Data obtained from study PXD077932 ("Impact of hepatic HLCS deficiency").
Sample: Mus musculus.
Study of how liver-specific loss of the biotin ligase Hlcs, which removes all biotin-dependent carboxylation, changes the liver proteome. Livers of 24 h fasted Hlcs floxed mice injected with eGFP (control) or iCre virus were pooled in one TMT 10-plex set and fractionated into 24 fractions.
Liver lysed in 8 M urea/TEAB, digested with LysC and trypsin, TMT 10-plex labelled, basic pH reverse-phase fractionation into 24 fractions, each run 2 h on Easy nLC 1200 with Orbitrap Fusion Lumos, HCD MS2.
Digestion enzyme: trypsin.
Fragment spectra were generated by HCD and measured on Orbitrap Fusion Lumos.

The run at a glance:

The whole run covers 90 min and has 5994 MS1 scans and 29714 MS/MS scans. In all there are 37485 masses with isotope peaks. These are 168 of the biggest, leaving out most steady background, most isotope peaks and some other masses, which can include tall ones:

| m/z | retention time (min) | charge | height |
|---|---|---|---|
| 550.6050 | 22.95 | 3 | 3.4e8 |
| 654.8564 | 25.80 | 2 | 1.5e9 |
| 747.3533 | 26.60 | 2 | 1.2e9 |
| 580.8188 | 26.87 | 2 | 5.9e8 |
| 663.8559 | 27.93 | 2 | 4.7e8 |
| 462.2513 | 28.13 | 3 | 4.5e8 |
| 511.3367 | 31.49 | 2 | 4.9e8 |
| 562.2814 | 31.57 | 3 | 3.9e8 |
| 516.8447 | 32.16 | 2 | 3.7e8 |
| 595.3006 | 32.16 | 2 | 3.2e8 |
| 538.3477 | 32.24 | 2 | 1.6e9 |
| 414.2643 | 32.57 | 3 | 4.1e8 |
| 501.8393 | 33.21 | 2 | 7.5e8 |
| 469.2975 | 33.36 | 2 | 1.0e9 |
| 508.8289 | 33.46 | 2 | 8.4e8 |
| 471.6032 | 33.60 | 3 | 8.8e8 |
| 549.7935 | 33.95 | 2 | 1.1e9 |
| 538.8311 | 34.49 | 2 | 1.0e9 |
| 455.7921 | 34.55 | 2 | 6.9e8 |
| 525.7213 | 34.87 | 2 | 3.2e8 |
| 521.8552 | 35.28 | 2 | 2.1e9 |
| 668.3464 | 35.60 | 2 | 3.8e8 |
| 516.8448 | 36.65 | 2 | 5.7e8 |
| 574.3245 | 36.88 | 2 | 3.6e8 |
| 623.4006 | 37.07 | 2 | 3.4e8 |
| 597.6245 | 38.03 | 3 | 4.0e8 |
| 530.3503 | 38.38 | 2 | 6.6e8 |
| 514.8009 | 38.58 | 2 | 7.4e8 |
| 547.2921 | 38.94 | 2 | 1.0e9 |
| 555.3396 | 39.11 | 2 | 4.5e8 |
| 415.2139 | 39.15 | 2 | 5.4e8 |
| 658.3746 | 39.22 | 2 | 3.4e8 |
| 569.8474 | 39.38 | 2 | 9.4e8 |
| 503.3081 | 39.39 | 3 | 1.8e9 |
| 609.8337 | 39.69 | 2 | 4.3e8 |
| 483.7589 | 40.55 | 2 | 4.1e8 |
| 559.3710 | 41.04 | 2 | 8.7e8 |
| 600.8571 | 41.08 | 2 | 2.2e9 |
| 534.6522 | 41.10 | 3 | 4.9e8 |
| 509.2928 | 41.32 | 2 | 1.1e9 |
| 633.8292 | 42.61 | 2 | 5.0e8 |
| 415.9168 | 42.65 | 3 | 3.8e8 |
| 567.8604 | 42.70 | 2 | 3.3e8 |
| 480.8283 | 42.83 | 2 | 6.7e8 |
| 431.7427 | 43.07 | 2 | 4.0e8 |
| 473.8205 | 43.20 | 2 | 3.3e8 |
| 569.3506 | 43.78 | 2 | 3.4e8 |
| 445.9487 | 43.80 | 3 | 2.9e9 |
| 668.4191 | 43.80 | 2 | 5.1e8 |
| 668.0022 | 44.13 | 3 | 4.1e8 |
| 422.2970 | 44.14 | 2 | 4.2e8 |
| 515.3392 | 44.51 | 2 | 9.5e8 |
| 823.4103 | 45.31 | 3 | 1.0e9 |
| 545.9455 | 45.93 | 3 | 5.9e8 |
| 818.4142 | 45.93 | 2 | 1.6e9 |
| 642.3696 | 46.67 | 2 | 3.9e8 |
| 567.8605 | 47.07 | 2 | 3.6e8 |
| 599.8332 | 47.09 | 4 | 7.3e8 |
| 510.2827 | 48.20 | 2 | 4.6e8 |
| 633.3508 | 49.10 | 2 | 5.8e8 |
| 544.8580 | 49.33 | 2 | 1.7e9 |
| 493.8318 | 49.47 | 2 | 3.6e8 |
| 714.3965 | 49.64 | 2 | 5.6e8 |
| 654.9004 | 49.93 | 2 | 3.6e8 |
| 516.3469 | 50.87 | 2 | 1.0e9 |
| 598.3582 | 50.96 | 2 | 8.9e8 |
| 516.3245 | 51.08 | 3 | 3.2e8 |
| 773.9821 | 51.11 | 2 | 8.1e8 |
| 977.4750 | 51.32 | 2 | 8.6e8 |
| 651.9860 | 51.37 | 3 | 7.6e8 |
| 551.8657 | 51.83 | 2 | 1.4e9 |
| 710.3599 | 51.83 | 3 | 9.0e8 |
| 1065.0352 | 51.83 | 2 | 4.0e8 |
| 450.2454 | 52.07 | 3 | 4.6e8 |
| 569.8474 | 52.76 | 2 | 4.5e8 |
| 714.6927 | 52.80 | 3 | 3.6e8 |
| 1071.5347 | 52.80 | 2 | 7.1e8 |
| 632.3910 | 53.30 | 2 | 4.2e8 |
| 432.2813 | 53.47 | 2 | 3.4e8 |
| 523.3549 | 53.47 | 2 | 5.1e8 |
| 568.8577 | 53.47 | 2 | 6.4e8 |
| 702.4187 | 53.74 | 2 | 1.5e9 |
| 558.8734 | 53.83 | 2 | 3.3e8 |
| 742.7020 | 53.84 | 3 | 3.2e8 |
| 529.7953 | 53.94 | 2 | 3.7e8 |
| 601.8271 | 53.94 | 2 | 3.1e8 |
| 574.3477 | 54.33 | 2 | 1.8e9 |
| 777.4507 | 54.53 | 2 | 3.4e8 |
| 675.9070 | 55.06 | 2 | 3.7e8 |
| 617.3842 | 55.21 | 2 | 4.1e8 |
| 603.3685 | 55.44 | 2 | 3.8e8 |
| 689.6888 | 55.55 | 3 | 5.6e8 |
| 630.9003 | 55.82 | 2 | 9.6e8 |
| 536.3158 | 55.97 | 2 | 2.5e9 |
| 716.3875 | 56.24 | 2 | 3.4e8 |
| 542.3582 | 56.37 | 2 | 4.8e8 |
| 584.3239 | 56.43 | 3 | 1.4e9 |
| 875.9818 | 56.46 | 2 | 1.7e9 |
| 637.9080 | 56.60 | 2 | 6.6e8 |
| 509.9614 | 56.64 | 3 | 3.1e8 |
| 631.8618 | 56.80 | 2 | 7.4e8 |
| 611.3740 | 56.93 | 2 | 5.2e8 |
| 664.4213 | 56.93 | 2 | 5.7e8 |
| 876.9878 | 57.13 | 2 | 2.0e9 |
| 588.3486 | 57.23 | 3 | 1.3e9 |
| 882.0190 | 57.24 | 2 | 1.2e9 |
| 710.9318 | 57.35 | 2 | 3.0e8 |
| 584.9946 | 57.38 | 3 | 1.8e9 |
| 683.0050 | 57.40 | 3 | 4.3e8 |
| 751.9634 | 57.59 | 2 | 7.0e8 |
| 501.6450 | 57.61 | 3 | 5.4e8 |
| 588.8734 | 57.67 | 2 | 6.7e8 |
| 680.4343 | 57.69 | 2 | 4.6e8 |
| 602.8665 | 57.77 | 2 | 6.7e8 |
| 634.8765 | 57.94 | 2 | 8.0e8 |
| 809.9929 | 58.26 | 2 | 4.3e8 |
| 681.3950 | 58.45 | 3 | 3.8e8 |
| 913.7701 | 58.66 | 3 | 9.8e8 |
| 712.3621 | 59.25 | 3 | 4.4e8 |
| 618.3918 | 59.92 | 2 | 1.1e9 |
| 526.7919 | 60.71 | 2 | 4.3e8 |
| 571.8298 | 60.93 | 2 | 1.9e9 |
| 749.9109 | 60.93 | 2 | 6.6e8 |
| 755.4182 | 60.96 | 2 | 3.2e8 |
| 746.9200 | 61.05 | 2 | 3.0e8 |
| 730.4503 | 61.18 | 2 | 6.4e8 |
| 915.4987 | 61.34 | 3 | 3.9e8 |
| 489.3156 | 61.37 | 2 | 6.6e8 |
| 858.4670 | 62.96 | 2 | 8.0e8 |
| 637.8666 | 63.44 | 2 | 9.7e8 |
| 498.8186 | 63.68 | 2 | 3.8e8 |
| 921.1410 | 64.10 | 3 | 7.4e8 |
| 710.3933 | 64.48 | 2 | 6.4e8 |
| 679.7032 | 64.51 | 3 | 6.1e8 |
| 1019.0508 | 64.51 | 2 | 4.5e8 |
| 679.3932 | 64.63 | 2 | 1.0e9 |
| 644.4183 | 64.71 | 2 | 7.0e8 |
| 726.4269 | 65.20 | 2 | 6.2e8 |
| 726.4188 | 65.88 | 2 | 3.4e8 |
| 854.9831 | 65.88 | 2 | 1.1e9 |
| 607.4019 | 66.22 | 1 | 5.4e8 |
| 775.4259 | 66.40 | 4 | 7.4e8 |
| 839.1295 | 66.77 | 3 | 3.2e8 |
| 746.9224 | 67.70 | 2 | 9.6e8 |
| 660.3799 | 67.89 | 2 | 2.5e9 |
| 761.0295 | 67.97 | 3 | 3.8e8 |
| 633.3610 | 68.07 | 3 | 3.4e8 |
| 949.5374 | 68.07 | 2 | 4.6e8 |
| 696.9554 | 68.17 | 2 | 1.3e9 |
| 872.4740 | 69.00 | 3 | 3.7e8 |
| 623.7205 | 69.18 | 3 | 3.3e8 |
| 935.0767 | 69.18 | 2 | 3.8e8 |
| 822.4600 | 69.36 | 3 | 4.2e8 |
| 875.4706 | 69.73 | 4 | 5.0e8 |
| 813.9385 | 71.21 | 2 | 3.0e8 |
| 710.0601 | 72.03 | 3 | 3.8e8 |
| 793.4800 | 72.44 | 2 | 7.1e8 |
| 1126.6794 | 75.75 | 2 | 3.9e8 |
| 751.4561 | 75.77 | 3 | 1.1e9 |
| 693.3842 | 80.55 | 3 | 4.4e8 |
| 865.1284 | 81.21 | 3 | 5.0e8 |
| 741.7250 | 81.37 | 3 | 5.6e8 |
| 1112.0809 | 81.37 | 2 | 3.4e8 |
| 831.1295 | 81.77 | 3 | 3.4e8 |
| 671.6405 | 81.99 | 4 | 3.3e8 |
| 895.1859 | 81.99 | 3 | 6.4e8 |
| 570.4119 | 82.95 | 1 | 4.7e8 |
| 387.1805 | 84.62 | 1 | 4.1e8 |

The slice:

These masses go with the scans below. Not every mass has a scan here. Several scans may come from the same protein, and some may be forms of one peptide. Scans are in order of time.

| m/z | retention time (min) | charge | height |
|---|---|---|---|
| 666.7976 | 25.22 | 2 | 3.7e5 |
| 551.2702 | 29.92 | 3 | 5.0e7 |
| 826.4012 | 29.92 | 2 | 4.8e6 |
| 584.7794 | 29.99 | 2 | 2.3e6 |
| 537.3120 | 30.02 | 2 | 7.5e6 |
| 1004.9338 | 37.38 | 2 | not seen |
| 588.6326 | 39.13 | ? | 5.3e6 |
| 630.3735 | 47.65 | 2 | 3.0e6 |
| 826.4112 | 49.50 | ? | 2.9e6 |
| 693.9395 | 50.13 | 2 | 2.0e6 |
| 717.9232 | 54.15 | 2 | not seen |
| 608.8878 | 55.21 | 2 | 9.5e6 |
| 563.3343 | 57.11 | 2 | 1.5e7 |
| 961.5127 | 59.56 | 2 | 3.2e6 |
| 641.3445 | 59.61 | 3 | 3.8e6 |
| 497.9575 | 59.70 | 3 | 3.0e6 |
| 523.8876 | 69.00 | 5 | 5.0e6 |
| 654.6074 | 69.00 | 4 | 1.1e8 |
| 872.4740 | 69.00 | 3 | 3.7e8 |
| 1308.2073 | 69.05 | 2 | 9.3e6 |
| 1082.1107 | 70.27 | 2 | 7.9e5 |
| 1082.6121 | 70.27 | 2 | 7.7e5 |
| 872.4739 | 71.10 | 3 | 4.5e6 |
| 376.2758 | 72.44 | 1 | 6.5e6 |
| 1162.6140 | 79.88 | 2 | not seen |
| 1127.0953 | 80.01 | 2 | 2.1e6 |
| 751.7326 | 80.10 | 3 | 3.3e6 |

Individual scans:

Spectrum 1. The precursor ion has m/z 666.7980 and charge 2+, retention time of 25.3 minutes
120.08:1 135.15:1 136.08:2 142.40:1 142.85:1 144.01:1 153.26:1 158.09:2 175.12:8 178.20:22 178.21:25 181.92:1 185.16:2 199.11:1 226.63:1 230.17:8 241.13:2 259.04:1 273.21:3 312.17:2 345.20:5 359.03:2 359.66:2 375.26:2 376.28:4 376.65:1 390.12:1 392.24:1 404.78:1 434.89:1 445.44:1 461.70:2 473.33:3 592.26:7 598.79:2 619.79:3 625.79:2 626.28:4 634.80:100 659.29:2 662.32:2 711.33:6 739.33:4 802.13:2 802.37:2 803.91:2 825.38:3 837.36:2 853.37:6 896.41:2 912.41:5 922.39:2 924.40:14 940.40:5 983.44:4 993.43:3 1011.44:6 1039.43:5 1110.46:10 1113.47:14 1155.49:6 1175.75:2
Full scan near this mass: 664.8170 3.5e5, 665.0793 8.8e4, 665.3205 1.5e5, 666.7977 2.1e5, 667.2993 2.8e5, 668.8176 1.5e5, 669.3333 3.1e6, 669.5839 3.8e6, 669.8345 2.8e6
Candidate: (tmt)-DSC(cam)FNSAM(ox)R [90%]
Annotated peaks: 634.80 prec-64^2, 924.40 y8-64, 175.12 y1, 230.17 tag ion, 592.26 b3, 711.33 a4, 1011.44 b7, 853.37 b5, 940.40 b6, 912.41 a6, 345.20 b1, 739.33 b4, 983.44 a7, 825.38 a5, 993.43 b7-18, 158.09 y1-17, 922.39 b6-18, 837.36 y7-64, 120.08 imm(F)

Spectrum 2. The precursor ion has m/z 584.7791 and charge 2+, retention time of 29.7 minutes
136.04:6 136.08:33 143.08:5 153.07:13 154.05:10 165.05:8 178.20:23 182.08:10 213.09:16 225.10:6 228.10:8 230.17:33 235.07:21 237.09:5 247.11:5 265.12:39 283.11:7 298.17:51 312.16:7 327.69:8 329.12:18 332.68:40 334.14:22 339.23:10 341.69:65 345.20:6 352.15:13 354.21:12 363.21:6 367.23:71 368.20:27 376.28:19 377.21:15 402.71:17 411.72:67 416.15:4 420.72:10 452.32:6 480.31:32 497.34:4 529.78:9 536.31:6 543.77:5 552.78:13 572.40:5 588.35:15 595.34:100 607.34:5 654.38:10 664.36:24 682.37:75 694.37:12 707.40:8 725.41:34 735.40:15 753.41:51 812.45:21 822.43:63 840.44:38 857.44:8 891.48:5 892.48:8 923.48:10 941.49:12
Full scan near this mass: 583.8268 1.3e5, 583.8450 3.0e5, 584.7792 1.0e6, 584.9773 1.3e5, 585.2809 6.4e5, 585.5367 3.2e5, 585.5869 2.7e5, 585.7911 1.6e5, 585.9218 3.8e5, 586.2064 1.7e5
Candidate: (tmt)-HIDSASM(ox)Y [99%]
Annotated peaks: 595.34 b3, 682.37 b4, 367.23 b1, 411.72 b6-18^2, 341.69 b4^2, 822.43 b6-18, 753.41 b5, 332.68 b4-18^2, 265.12 y2-64, 840.44 b6, 725.41 a5, 136.08 imm(Y), 230.17 tag ion, 480.31 b2, 368.20 b5-18^2, 664.36 b4-18, 812.45 a6, 235.07 int SM(ox), 329.12 y2, 377.21 b5^2, 735.40 b5-18, 352.15 y3-64, 552.78 prec-64^2, 339.23 a1, 654.38 a4, 420.72 b6^2, 182.08 y1, 923.48 b7-64, 452.32 a2, 416.15 y3

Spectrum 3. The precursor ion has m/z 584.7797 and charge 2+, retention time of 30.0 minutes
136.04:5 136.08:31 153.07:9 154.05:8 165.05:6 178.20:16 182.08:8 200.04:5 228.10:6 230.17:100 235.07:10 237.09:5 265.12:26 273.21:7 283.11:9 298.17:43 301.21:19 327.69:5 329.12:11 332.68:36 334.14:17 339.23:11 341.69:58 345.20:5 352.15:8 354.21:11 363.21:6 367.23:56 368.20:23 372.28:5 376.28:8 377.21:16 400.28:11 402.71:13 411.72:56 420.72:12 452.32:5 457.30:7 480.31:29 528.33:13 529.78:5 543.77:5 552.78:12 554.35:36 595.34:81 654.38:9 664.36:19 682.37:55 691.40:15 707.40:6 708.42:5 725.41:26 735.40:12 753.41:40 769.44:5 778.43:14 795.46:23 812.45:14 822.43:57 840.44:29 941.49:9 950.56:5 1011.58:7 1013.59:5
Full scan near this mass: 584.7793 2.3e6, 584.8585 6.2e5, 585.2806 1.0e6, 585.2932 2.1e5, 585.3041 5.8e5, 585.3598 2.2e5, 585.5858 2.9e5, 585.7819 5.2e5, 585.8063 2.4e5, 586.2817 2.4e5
Same precursor as scan 2 and at about the same time. The peaks in common include that scan's b4, b4^2, b5, b5^2, b6, b6^2, y1 and y2.
Candidate: (tmt)-HIDSASM(ox)Y [99%]
Annotated peaks: 230.17 tag ion, 595.34 b3, 341.69 b4^2, 822.43 b6-18, 411.72 b6-18^2, 367.23 b1, 682.37 b4, 753.41 b5, 332.68 b4-18^2, 136.08 imm(Y), 480.31 b2, 840.44 b6, 265.12 y2-64, 725.41 a5, 368.20 b5-18^2, 664.36 b4-18, 377.21 b5^2, 812.45 a6, 420.72 b6^2, 735.40 b5-18, 552.78 prec-64^2, 329.12 y2, 339.23 a1, 235.07 int SM(ox), 654.38 a4, 182.08 y1, 352.15 y3-64, 452.32 a2

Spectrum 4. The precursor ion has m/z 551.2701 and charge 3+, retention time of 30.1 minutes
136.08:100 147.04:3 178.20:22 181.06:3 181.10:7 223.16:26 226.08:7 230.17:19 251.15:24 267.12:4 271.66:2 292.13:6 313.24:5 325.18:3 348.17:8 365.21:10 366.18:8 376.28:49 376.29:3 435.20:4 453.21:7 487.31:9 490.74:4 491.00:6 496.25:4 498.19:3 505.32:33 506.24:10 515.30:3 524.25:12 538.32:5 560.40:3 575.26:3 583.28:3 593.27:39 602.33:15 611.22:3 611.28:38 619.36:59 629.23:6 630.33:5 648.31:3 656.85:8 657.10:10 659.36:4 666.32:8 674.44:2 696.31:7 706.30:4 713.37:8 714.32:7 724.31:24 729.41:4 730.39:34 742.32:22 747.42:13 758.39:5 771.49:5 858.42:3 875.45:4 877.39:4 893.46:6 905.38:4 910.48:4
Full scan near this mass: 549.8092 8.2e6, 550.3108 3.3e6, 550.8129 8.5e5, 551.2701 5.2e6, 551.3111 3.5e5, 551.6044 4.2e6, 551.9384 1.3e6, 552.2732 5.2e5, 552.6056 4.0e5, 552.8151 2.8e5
Candidate: HIDSASMYQNEK(tmt) [99%]
Annotated peaks: 136.08 imm(Y), 619.36 y3, 376.28 y1, 593.27 b6-18, 611.28 b6, 730.39 y4-17, 505.32 y2, 223.16 a2, 251.15 b2, 724.31 b7-18, 742.32 b7, 230.17 tag ion, 602.33 y3-17, 747.42 y4, 524.25 b5, 365.21 y4-18^2, 506.24 b5-18, 487.31 y2-18, 366.18 b3, 348.17 b3-18, 714.32 a7, 453.21 b4, 292.13 int YQ, 893.46 y5-17, 905.38 b8, 496.25 a5, 910.48 y5, 729.41 y4-18, 877.39 a8, 435.20 b4-18, 583.28 a6

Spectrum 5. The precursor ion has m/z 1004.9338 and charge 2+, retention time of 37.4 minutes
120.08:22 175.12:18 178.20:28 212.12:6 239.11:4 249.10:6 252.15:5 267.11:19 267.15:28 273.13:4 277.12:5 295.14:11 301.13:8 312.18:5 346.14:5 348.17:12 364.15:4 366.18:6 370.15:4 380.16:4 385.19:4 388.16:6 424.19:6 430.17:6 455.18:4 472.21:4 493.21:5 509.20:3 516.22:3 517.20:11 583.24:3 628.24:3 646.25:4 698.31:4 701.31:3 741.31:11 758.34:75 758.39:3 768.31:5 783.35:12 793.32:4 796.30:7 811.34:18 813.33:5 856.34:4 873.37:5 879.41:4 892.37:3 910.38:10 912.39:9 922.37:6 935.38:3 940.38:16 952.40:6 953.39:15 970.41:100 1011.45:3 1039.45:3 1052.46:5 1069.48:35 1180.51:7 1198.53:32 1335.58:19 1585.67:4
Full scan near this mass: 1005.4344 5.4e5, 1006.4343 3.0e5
Candidate: FFESYHEVPDGTQC(cam)HR [99%]
Annotated peaks: 970.41 y8, 758.34 y6, 1069.48 y9, 1198.53 y10, 267.15 a2, 120.08 imm(F), 267.11 int HE, 1335.58 y11, 811.34 b6, 175.12 y1, 940.38 b7, 953.39 y8-17, 783.35 a6, 348.17 int HEV-18, 295.14 b2, 741.31 y6-17, 517.20 int ESYH, 912.39 a7, 301.13 int YH, 1180.51 y10-18, 922.37 b7-18, 249.10 int HE-18, 388.16 int SYH, 424.19 b3, 952.40 y8-18, 366.18 int HEV, 430.17 int YHE, 312.18 y2, 493.21 b4-18, 277.12 int FE, 346.14 int FES-18, 873.37 y7, 1052.46 y9-17, 455.18 y3-17, 472.21 y3, 370.15 int SYH-18, 1585.67 y13, 364.15 int FES, 273.13 int YH-28, 856.34 y7-17, 239.11 int HE-28, 1039.45 b8, 583.24 y4-17, 701.31 y5, 1011.45 a8

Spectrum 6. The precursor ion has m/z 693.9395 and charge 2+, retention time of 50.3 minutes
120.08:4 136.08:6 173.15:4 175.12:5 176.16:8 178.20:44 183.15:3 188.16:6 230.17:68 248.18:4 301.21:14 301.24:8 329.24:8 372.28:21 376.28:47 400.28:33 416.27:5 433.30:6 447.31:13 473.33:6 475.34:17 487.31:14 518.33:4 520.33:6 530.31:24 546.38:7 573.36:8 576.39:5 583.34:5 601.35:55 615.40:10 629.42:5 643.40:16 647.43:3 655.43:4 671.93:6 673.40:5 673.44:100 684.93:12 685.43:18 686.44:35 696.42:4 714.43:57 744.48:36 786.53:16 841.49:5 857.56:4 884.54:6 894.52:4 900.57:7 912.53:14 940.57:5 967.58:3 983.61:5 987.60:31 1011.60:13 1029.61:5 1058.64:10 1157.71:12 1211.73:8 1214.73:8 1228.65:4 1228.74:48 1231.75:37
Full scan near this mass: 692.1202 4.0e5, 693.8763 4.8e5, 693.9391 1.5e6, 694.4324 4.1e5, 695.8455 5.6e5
Candidate: (tmt)-VANSLPSIK(tmt) [55%] / other [45%]
Annotated peaks: 673.44 y4, 230.17 tag ion, 714.43 b5, 601.35 b4, 376.28 y1, 686.44 a5, 400.28 b2, 987.60 y7, 372.28 a2, 685.43 prec-17^2, 786.53 y5, 1011.60 b8, 684.93 prec-18^2, 1058.64 y8, 329.24 b1, 573.36 a4, 301.24 a1, 576.39 y3, 583.34 b4-18, 983.61 a8, 655.43 y4-18, 696.42 b5-18

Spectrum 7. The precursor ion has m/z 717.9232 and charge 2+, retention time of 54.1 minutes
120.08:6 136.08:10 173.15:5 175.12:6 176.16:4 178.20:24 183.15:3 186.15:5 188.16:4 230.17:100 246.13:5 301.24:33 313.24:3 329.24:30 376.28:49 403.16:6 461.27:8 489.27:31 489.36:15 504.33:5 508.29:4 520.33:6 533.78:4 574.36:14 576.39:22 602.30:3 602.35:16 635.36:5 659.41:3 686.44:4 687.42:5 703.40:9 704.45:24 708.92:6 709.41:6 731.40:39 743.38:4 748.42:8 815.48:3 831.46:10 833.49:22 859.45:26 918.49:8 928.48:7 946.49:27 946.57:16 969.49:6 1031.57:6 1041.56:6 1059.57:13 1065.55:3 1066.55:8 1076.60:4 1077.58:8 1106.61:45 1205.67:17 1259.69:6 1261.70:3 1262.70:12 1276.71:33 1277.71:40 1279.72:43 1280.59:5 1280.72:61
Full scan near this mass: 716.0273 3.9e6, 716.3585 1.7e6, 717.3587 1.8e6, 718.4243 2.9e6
Candidate: (tmt)-VC(cam)LEQSLK(tmt) [99%]
Annotated peaks: 230.17 tag ion, 376.28 y1, 1106.61 y7, 731.40 b4, 301.24 a1, 489.27 b2, 329.24 b1, 946.49 b6, 859.45 b5, 704.45 y4, 833.49 y5, 576.39 y3, 602.35 b3, 946.57 y6, 489.36 y2, 574.36 a3, 1059.57 b7, 831.46 a5, 703.40 a4, 918.49 a6, 461.27 a2, 928.48 b6-18, 709.41 prec-17^2, 1031.57 a7, 708.92 prec-18^2, 403.16 int C(cam)LE, 1041.56 b7-18, 687.42 y4-17, 686.44 y4-18, 815.48 y5-18

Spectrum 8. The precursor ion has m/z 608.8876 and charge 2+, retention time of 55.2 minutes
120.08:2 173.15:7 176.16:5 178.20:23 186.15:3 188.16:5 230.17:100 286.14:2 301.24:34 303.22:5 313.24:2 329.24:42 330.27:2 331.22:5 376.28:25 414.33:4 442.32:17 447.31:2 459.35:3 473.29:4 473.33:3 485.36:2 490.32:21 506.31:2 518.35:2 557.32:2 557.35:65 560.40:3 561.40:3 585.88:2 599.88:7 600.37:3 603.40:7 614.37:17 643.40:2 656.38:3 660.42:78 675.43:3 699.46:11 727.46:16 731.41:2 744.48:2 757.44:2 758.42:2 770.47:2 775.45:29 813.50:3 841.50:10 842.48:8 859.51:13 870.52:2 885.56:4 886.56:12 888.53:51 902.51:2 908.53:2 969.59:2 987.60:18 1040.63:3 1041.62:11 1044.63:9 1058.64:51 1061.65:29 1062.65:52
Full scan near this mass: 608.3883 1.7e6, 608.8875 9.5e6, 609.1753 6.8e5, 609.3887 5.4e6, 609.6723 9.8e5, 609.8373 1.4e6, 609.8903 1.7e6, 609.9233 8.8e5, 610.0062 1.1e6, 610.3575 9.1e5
Candidate: (tmt)-VLDGLNK(tmt) [99%]
Annotated peaks: 230.17 tag ion, 660.42 y4, 557.35 b3, 888.53 y6, 329.24 b1, 301.24 a1, 775.45 y5, 376.28 y1, 490.32 y2, 614.37 b4, 442.32 b2, 727.46 b5, 699.46 a5, 841.50 b6, 599.88 prec-18^2, 603.40 y3, 473.29 y2-17, 414.33 a2, 600.37 prec-17^2, 813.50 a6, 286.14 int LDG, 870.52 y6-18, 643.40 y4-17, 758.42 y5-17, 757.44 y5-18

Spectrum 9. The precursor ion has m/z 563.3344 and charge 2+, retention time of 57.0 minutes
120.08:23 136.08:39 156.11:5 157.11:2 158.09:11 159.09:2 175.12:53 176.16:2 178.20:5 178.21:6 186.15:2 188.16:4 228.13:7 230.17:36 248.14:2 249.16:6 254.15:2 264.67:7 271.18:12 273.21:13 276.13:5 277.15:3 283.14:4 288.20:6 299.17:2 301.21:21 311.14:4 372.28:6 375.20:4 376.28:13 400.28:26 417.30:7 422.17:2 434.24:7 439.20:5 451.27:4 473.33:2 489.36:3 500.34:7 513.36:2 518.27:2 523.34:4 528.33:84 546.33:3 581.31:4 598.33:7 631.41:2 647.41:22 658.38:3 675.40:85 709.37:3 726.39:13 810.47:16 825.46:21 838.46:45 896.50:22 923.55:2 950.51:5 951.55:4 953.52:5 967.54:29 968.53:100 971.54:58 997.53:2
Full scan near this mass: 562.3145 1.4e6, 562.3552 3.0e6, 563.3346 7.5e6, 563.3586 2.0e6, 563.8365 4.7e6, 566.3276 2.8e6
Candidate: (tmt)-AVQFYLR [99%]
Annotated peaks: 675.40 b4, 528.33 b3, 175.12 y1, 838.46 b5, 136.08 imm(Y), 230.17 tag ion, 400.28 b2, 120.08 imm(F), 647.41 a4, 301.21 b1, 825.46 y6, 810.47 a5, 273.21 a1, 726.39 y5, 271.18 y2-17, 158.09 y1-17, 598.33 y4, 434.24 y3-17, 228.13 int VQ, 500.34 a3, 372.28 a2, 288.20 y2, 249.16 int YL-28, 276.13 int QF, 439.20 int QFY, 283.14 int FY-28, 451.27 y3, 375.20 int VQF, 581.31 y4-17, 951.55 b6, 311.14 int FY, 277.15 int YL, 709.37 y5-17, 658.38 b4-17, 923.55 a6, 157.11 y1-18, 248.14 int QF-28

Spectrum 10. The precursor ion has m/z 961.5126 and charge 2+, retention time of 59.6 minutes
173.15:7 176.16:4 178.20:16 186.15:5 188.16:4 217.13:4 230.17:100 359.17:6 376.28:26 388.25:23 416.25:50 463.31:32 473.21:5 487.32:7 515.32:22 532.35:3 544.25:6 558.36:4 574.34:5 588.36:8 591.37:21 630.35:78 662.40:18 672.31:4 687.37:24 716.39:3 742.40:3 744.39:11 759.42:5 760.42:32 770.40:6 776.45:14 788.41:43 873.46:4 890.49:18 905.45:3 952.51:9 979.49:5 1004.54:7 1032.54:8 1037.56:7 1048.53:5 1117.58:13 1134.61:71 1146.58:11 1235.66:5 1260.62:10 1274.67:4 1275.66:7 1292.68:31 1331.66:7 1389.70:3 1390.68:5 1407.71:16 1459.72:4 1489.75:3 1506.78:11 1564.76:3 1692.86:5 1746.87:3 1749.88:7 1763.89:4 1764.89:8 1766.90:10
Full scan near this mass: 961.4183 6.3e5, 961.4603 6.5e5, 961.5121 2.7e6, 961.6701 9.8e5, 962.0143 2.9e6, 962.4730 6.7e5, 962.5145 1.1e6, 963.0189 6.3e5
Candidate: (tmt)-WVDGTPFNNAQSK(tmt) [99%]
Annotated peaks: 230.17 tag ion, 630.35 b3, 1134.61 y8, 416.25 b1, 788.41 b5, 760.42 a5, 463.31 y2, 1292.68 y10, 376.28 y1, 687.37 b4, 388.25 a1, 515.32 b2, 591.37 y3, 662.40 y4, 890.49 y6, 1407.71 y11, 776.45 y5, 1117.58 y8-17, 1506.78 y12, 1146.58 b8, 1260.62 b9, 952.51 prec-18^2, 1032.54 b7, 487.32 a2, 1037.56 y7, 1004.54 a7, 1331.66 b10, 1275.66 y10-17, 359.17 int PFN, 770.40 b5-18, 544.25 int PFNNA, 574.34 y3-17, 1235.66 y9, 759.42 y5-17, 1390.68 y11-17, 473.21 int PFNN, 873.46 y6-17, 1459.72 b11, 672.31 int PFNNAQ, 1274.67 y10-18, 1489.75 y12-17, 1389.70 y11-18

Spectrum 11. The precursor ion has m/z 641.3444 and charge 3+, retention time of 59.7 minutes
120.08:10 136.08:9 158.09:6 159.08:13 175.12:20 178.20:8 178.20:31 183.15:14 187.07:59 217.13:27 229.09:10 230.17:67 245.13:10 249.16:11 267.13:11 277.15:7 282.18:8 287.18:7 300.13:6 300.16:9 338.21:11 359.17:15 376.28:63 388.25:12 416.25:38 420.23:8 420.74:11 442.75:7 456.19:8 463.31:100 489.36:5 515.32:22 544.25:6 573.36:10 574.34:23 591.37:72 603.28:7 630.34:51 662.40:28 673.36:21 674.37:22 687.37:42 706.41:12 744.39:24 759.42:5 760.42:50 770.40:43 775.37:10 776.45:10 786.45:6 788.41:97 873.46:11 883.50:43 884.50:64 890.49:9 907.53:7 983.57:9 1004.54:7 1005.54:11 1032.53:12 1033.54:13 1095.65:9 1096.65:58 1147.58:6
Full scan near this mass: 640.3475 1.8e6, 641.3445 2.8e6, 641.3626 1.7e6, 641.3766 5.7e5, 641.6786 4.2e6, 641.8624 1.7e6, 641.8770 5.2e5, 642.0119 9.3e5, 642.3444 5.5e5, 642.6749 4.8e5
The same neutral mass as scan 10, in a different charge state and at about the same time. Shared peaks include scan 10's b5, b7, y1, y2, y3, y4, y5 and y6.
Candidate: (tmt)-WVDGTPFNNAQSK(tmt) [99%]
Annotated peaks: 463.31 y2, 788.41 b5, 591.37 y3, 230.17 tag ion, 376.28 y1, 630.34 b3, 760.42 a5, 770.40 b5-18, 687.37 b4, 416.25 b1, 662.40 y4, 217.13 int PF-28, 574.34 y3-17, 515.32 b2, 359.17 int PFN, 1033.54 b7+i, 159.08 int GT, 1032.53 b7, 388.25 a1, 873.46 y6-17, 245.13 int PF, 573.36 y3-18, 776.45 y5, 120.08 imm(F), 229.09 int NN, 890.49 y6, 287.18 y3-18^2, 1004.54 a7, 544.25 int PFNNA, 300.13 int NNA, 759.42 y5-17

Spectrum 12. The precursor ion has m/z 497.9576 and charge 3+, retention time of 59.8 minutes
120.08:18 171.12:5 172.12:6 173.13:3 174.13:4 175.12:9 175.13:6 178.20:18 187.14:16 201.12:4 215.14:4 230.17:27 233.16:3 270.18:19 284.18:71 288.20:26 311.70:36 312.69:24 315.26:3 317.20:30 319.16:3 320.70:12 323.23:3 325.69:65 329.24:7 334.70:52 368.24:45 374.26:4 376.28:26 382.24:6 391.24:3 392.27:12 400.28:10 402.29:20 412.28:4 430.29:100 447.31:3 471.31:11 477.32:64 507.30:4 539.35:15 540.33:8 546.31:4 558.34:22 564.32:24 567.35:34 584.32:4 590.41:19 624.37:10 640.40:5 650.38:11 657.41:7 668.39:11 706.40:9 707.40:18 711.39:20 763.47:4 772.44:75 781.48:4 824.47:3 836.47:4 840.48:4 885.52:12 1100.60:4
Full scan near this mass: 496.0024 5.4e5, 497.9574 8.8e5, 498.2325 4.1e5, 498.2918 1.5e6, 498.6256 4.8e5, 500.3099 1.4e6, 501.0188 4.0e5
Candidate: none found

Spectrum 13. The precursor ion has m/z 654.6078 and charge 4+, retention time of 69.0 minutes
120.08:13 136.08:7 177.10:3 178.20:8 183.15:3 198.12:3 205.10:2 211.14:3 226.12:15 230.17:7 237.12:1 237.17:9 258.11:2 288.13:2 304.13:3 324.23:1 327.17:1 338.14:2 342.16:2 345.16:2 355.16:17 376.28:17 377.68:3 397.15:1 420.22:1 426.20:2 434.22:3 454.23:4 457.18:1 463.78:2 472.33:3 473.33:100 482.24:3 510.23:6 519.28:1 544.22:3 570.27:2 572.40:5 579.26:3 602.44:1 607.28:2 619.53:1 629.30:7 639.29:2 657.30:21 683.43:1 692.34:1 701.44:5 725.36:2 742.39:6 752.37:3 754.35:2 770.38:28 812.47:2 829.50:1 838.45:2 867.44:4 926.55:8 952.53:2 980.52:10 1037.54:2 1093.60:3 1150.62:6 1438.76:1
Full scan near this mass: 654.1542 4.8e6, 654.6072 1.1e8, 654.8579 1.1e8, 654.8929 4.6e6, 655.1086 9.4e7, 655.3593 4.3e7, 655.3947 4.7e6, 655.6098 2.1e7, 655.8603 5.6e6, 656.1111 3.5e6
Candidate: LSDGHFIPILGFGTYAPQEVPK(tmt) [99%]
Annotated peaks: 473.33 y2, 770.38 b7, 657.30 b6, 376.28 y1, 355.16 b4-18, 226.12 int PQ, 120.08 imm(F), 980.52 b9, 237.17 y2^2, 926.55 y6, 230.17 tag ion, 136.08 imm(Y), 629.30 a6, 1150.62 b11, 742.39 a7, 510.23 b5, 572.40 y3, 701.44 y4, 867.44 b8, 454.23 int PQEV, 482.24 a5, 1093.60 b10, 752.37 b7-18, 211.14 int IP, 183.15 int IP-28, 177.10 int GF-28, 434.22 b8^2, 198.12 int PQ-28, 639.29 b6-18, 258.11 int QE, 812.47 y5-17, 426.20 int APQE, 463.78 y6^2, 952.53 a9, 205.10 int GF, 342.16 int GHF, 397.15 int SDGH, 457.18 int DGHF, 829.50 y5, 324.23 int IPI, 683.43 y4-18

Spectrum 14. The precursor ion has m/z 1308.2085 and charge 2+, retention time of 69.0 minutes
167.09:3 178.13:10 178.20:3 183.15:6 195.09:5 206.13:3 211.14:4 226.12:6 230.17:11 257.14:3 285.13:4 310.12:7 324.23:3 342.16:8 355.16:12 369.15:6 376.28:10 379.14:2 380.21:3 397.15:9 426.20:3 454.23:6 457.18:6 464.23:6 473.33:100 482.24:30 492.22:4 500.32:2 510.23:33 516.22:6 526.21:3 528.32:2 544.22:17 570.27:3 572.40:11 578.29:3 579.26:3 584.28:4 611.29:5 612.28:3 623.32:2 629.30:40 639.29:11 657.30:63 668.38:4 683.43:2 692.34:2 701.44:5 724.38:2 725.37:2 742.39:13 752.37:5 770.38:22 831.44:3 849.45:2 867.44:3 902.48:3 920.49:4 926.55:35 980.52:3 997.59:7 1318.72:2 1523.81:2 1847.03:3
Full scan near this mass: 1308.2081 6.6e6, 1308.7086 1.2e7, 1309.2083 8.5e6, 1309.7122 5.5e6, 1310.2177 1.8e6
The same neutral mass as scan 13, in a different charge state and at about the same time. Shared peaks include scan 13's b7, b8, b9, y1, y2, y3, y4 and y6.
Candidate: LSDGHFIPILGFGTYAPQEVPK(tmt) [99%]
Annotated peaks: 473.33 y2, 657.30 b6, 629.30 a6, 926.55 y6, 510.23 b5, 482.24 a5, 770.38 b7, 742.39 a7, 355.16 b4-18, 572.40 y3, 230.17 tag ion, 639.29 b6-18, 376.28 y1, 397.15 int SDGH, 342.16 int GHF, 997.59 y7, 310.12 int DGH, 454.23 int PQEV, 226.12 int PQ, 457.18 int DGHF, 183.15 int IP-28, 701.44 y4, 195.09 int GH, 752.37 b7-18, 211.14 int IP, 285.13 int HF, 492.22 b5-18, 324.23 int IPI, 167.09 int GH-28, 426.20 int APQE, 980.52 b9, 867.44 b8, 257.14 int HF-28, 1318.72 y10, 528.32 int PILGF, 683.43 y4-18

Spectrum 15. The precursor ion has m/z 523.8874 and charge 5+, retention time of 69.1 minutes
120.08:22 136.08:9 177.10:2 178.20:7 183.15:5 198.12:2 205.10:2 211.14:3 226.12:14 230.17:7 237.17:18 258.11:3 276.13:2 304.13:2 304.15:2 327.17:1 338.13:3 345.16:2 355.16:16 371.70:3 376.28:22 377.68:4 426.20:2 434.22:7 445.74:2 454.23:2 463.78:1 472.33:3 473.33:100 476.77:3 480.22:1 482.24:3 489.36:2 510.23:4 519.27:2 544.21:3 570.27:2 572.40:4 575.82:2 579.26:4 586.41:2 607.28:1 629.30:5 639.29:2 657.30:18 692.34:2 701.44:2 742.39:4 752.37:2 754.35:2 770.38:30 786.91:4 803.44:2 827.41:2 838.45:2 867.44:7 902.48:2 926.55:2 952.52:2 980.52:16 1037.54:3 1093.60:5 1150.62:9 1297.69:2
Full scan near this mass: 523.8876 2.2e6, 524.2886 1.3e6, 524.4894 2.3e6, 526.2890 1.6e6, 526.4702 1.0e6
The same neutral mass as scan 13, at another charge and at about the same time. Shared peaks include scan 13's b11, y1, y2, y2^2, y3, y4, y6 and y6^2.
Candidate: LSDGHFIPILGFGTYAPQEVPK(tmt) [99%]
Annotated peaks: 473.33 y2, 770.38 b7, 376.28 y1, 120.08 imm(F), 237.17 y2^2, 657.30 b6, 980.52 b9, 355.16 b4-18, 226.12 int PQ, 1150.62 b11, 136.08 imm(Y), 230.17 tag ion, 434.22 b8^2, 867.44 b8, 629.30 a6, 1093.60 b10, 183.15 int IP-28, 742.39 a7, 510.23 b5, 572.40 y3, 482.24 a5, 211.14 int IP, 258.11 int QE, 752.37 b7-18, 177.10 int GF-28, 454.23 int PQEV, 701.44 y4, 1297.69 b12, 575.82 b11^2, 198.12 int PQ-28, 952.52 a9, 926.55 y6, 639.29 b6-18, 426.20 int APQE, 205.10 int GF, 463.78 y6^2

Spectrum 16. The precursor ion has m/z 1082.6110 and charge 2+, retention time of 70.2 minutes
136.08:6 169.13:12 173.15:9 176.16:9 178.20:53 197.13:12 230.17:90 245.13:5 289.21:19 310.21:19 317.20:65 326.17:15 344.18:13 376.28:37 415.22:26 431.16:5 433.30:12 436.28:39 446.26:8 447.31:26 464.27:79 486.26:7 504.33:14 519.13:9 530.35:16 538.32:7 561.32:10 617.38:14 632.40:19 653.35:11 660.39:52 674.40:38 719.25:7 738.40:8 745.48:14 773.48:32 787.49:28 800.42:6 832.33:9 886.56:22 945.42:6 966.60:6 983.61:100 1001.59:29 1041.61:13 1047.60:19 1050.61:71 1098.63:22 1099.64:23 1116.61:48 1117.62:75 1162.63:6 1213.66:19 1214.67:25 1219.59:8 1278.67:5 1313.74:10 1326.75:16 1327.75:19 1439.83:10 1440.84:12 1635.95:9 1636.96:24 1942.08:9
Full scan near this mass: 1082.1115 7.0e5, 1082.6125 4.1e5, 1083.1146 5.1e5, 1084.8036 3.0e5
Candidate: (tmt)-SFPVLLDDPVLGSM(ox)AK(tmt) picked at isotope +1 [98%]
Annotated peaks: 983.61 y8-64, 230.17 tag ion, 464.27 b2, 1117.62 b8+i, 317.20 b1, 660.39 b4, 1116.61 b8, 436.28 a2, 674.40 y5-64, 376.28 y1, 773.48 b5, 1001.59 b7, 787.49 y6-64, 447.31 y2, 1214.67 b9+i, 1636.96 y14-64+i, 1099.64 y9-64+i, 1098.63 y9-64, 886.56 b6, 1327.75 y11-64+i, 632.40 a4, 1047.60 y8, 289.21 a1, 310.21 int PVL, 1213.66 b9, 530.35 y3-64, 1326.75 y11-64, 745.48 a5, 617.38 y4-64, 1440.84 y12-64+i, 653.35 int PVLLDD, 561.32 b3, 1439.83 y12-64, 1635.95 y14-64, 446.26 b2-18, 738.40 y5, 538.32 int PVLLD, 1162.63 y9

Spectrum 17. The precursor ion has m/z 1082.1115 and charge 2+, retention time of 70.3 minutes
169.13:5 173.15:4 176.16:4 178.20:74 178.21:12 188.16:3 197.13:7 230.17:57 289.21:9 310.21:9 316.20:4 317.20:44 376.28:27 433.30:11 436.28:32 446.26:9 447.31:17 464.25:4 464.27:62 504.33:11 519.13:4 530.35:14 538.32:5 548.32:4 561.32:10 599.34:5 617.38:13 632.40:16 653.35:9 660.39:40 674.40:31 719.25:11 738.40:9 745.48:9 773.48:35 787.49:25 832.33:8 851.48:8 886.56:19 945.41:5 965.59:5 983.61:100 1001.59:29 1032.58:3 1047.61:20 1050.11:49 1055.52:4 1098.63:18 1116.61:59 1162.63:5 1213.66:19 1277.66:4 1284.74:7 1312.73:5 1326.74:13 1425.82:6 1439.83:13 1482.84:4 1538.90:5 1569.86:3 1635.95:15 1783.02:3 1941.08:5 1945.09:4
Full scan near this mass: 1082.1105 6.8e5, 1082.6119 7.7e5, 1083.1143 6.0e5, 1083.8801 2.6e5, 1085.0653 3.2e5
Candidate: (tmt)-SFPVLLDDPVLGSM(ox)AK(tmt) [99%]
Annotated peaks: 983.61 y8-64, 464.27 b2, 1116.61 b8, 230.17 tag ion, 1050.11 prec-64^2, 317.20 b1, 660.39 b4, 773.48 b5, 436.28 a2, 674.40 y5-64, 1001.59 b7, 376.28 y1, 787.49 y6-64, 1047.61 y8, 886.56 b6, 1213.66 b9, 1098.63 y9-64, 447.31 y2, 632.40 a4, 1635.95 y14-64, 530.35 y3-64, 1326.74 y11-64, 1439.83 y12-64, 617.38 y4-64, 561.32 b3, 310.21 int PVL, 745.48 a5, 653.35 int PVLLDD, 738.40 y5, 446.26 b2-18, 289.21 a1, 851.48 y6, 197.13 int PV, 1284.74 a10, 1425.82 b11, 538.32 int PVLLD, 1162.63 y9, 1538.90 y13-64, 1312.73 b10, 169.13 int PV-28, 1277.66 y10, 1482.84 b12, 1569.86 b13, 1783.02 y15-64

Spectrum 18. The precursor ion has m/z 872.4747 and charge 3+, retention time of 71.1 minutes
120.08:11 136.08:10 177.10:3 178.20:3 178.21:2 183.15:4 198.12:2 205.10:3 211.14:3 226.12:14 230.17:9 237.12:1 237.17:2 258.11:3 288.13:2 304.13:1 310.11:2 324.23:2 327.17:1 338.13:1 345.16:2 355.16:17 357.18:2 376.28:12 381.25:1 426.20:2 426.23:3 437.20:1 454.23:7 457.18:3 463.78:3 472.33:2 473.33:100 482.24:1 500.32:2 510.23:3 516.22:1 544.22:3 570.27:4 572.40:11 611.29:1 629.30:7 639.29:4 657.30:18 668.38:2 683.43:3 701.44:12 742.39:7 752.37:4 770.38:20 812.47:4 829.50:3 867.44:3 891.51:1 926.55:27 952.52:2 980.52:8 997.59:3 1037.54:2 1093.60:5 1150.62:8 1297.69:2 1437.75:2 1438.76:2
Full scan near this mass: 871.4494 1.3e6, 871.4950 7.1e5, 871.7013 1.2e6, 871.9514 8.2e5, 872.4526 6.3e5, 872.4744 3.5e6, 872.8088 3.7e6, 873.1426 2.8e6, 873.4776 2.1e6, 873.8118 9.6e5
The same neutral mass as scan 14, in a different charge state, but 2 min later. The peaks in common include that scan's b8, b9, y1, y2, y3, y4, y6 and y7.
Candidate: LSDGHFIPILGFGTYAPQEVPK(tmt) [99%]
Annotated peaks: 473.33 y2, 926.55 y6, 770.38 b7, 657.30 b6, 355.16 b4-18, 226.12 int PQ, 376.28 y1, 701.44 y4, 572.40 y3, 120.08 imm(F), 136.08 imm(Y), 230.17 tag ion, 980.52 b9, 1150.62 b11, 629.30 a6, 454.23 int PQEV, 742.39 a7, 1093.60 b10, 183.15 int IP-28, 752.37 b7-18, 639.29 b6-18, 812.47 y5-17, 829.50 y5, 211.14 int IP, 510.23 b5, 867.44 b8, 683.43 y4-18, 457.18 int DGHF, 177.10 int GF-28, 258.11 int QE, 997.59 y7, 463.78 y6^2, 205.10 int GF, 1438.76 b14-18+i, 198.12 int PQ-28, 237.17 y2^2, 324.23 int IPI, 1437.75 b14-18, 426.20 int APQE, 357.18 int QEV, 952.52 a9, 1297.69 b12, 310.11 int DGH, 482.24 a5, 381.25 int PILG

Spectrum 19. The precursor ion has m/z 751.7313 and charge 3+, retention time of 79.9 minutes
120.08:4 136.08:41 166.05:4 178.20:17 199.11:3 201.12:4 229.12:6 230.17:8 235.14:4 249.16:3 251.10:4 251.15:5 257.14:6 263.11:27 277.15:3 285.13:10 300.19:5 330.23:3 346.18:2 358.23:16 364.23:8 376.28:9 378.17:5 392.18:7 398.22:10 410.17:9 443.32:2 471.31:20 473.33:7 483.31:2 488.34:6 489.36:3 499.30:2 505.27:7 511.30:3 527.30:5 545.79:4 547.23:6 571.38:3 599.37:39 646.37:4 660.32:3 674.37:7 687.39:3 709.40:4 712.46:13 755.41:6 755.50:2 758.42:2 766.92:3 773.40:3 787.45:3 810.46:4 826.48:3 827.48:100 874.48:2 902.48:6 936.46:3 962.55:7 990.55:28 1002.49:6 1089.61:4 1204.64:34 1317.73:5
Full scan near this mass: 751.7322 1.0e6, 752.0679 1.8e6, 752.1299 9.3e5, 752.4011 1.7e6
Candidate: (tmt)-QLQLDYVDLYLIHFPM(ox) [98%]
Annotated peaks: 827.48 b5, 136.08 imm(Y), 599.37 b3, 1204.64 b8, 990.55 b6, 263.11 y2, 471.31 b2, 358.23 b1, 712.46 b4, 285.13 int HF, 398.22 int IHF, 410.17 y3, 364.23 int LIH, 230.17 tag ion, 505.27 int DLYL, 392.18 int LDY, 962.55 a6, 229.12 int LD, 547.23 y4, 257.14 int HF-28, 527.30 int YLIH, 1317.73 b9, 251.15 int IH, 378.17 int DYV, 709.40 y6-64, 120.08 imm(F), 201.12 int LD-28, 810.46 b5-17, 1089.61 b7, 166.05 y1, 511.30 int LIHF, 773.40 y6, 571.38 a3, 277.15 int LY, 330.23 a1, 249.16 int LY-28, 199.11 y2-64, 660.32 y5, 936.46 y7, 443.32 a2, 346.18 y3-64

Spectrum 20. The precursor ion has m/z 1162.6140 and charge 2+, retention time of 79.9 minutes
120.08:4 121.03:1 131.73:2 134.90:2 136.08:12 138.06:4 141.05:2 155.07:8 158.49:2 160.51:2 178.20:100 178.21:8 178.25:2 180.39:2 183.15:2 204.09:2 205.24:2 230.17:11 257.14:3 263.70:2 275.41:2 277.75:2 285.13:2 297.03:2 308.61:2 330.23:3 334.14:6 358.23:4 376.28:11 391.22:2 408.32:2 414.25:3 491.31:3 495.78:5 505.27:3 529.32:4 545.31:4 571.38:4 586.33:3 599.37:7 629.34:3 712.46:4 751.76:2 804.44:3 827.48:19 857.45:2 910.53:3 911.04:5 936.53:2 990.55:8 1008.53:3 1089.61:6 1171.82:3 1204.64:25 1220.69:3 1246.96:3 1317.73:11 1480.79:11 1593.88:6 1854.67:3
Relative to scan 19, this peptide measures about 71.04 Da heavier. Recurring here: that scan's b1, b3, b4, b5, b6, b7, b8 and b9. Shifted by that mass: scan 19's y2 to 334.14 (y3 here).
Candidate: (tmt)-QLQLDYVDLYLIHFPM(ox)A [95%]
Annotated peaks: 1204.64 b8, 827.48 b5, 136.08 imm(Y), 230.17 tag ion, 1480.79 b10, 1317.73 b9, 990.55 b6, 599.37 b3, 1593.88 b11, 334.14 y3, 1089.61 b7, 712.46 b4, 358.23 b1, 120.08 imm(F), 571.38 a3, 330.23 a1

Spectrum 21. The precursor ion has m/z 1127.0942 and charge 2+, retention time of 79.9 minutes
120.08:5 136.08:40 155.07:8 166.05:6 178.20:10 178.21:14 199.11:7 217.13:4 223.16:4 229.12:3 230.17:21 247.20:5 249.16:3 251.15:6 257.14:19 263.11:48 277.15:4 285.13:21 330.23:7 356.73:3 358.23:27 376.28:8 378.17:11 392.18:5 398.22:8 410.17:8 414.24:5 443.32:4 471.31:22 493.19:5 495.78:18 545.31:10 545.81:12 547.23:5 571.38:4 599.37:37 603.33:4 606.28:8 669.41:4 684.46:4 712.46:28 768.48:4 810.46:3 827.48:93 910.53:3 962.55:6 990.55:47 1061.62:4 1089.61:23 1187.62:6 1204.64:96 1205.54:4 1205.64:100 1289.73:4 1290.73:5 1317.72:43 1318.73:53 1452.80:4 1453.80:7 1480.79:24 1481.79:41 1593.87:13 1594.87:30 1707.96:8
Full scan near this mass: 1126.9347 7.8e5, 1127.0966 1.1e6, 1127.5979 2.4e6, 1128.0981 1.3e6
The same neutral mass as scan 19, in a different charge state and at about the same time. Shared peaks include that scan's b6, b7, b8, b9, y1, y2, y3 and y4.
Candidate: (tmt)-QLQLDYVDLYLIHFPM(ox) [50%] / (tmt)-QLQLDYVDLYLIHFP(ox)M [45%]
Annotated peaks under the best match: 1205.64 b8+i, 1204.64 b8, 827.48 b5, 1318.73 b9+i, 263.11 y2, 990.55 b6, 1317.72 b9, 1481.79 b10+i, 136.08 imm(Y), 599.37 b3, 712.46 b4, 358.23 b1, 1480.79 b10, 1089.61 b7, 471.31 b2, 230.17 tag ion, 285.13 int HF, 257.14 int HF-28, 1593.87 b11, 378.17 int DYV, 398.22 int IHF, 410.17 y3, 330.23 a1, 199.11 y2-64, 1453.80 a10+i, 166.05 y1, 251.15 int IH, 962.55 a6, 1187.62 b8-17, 493.19 int DYVD, 1290.73 a9+i, 392.18 int LDY, 120.08 imm(F), 547.23 y4, 277.15 int LY, 1452.80 a10, 1061.62 a7, 223.16 int IH-28, 443.32 a2, 1289.73 a9, 684.46 a4, 571.38 a3, 810.46 b5-17, 249.16 int LY-28, 229.12 int LD

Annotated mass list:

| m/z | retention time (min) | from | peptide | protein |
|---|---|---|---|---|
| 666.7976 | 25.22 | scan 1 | (tmt)-DSC(cam)FNSAM(ox)R | Il1rap |
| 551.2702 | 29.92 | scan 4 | HIDSASMYQNEK(tmt) | Akr1c6 |
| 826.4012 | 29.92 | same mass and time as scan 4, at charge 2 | HIDSASMYQNEK(tmt) | Akr1c6 |
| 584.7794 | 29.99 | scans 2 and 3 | (tmt)-HIDSASM(ox)Y | Akr1c6 |
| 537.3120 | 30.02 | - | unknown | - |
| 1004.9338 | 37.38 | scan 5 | FFESYHEVPDGTQC(cam)HR | Ndufa11 |
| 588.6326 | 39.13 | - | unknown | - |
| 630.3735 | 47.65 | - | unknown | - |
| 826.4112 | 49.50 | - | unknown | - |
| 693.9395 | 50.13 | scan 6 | (tmt)-VANSLPSIK(tmt) (uncertain) | - |
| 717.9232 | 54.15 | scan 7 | (tmt)-VC(cam)LEQSLK(tmt) | Akr1c6 |
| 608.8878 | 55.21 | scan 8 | (tmt)-VLDGLNK(tmt) | a variant or close relative of Akr1c6 |
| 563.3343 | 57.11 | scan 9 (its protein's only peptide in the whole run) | (tmt)-AVQFYLR | Cyp4a14 (rests on one peptide) |
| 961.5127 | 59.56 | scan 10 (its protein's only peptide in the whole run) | (tmt)-WVDGTPFNNAQSK(tmt) | Clec4f (rests on one peptide) |
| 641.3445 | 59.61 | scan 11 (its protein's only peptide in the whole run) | (tmt)-WVDGTPFNNAQSK(tmt) | Clec4f (rests on one peptide) |
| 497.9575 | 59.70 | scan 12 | unknown | - |
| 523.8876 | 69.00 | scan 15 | LSDGHFIPILGFGTYAPQEVPK(tmt) | Akr1c6 |
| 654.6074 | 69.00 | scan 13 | LSDGHFIPILGFGTYAPQEVPK(tmt) | Akr1c6 |
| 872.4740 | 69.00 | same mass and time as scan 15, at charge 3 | LSDGHFIPILGFGTYAPQEVPK(tmt) | Akr1c6 |
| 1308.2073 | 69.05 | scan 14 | LSDGHFIPILGFGTYAPQEVPK(tmt) | Akr1c6 |
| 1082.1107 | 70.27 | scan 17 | (tmt)-SFPVLLDDPVLGSM(ox)AK(tmt) | a variant or close relative of Akr1c6 |
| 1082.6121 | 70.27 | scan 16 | (tmt)-SFPVLLDDPVLGSM(ox)AK(tmt) picked at isotope +1 | a variant or close relative of Akr1c6 |
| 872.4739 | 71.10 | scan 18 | LSDGHFIPILGFGTYAPQEVPK(tmt) | Akr1c6 |
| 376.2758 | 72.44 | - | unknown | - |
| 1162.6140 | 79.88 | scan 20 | (tmt)-QLQLDYVDLYLIHFPM(ox)A | Akr1c6 |
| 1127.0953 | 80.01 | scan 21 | (tmt)-QLQLDYVDLYLIHFPM(ox) (site uncertain) | Akr1c6 |
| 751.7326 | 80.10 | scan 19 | (tmt)-QLQLDYVDLYLIHFPM(ox) | Akr1c6 |

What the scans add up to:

- Scans 2, 3, 4, 7, 8, 13, 14, 15, 16, 17, 18, 19, 20 and 21: 8 peptides of Estradiol 17 beta-dehydrogenase 5 (Akr1c6, P70694) or of its close relatives.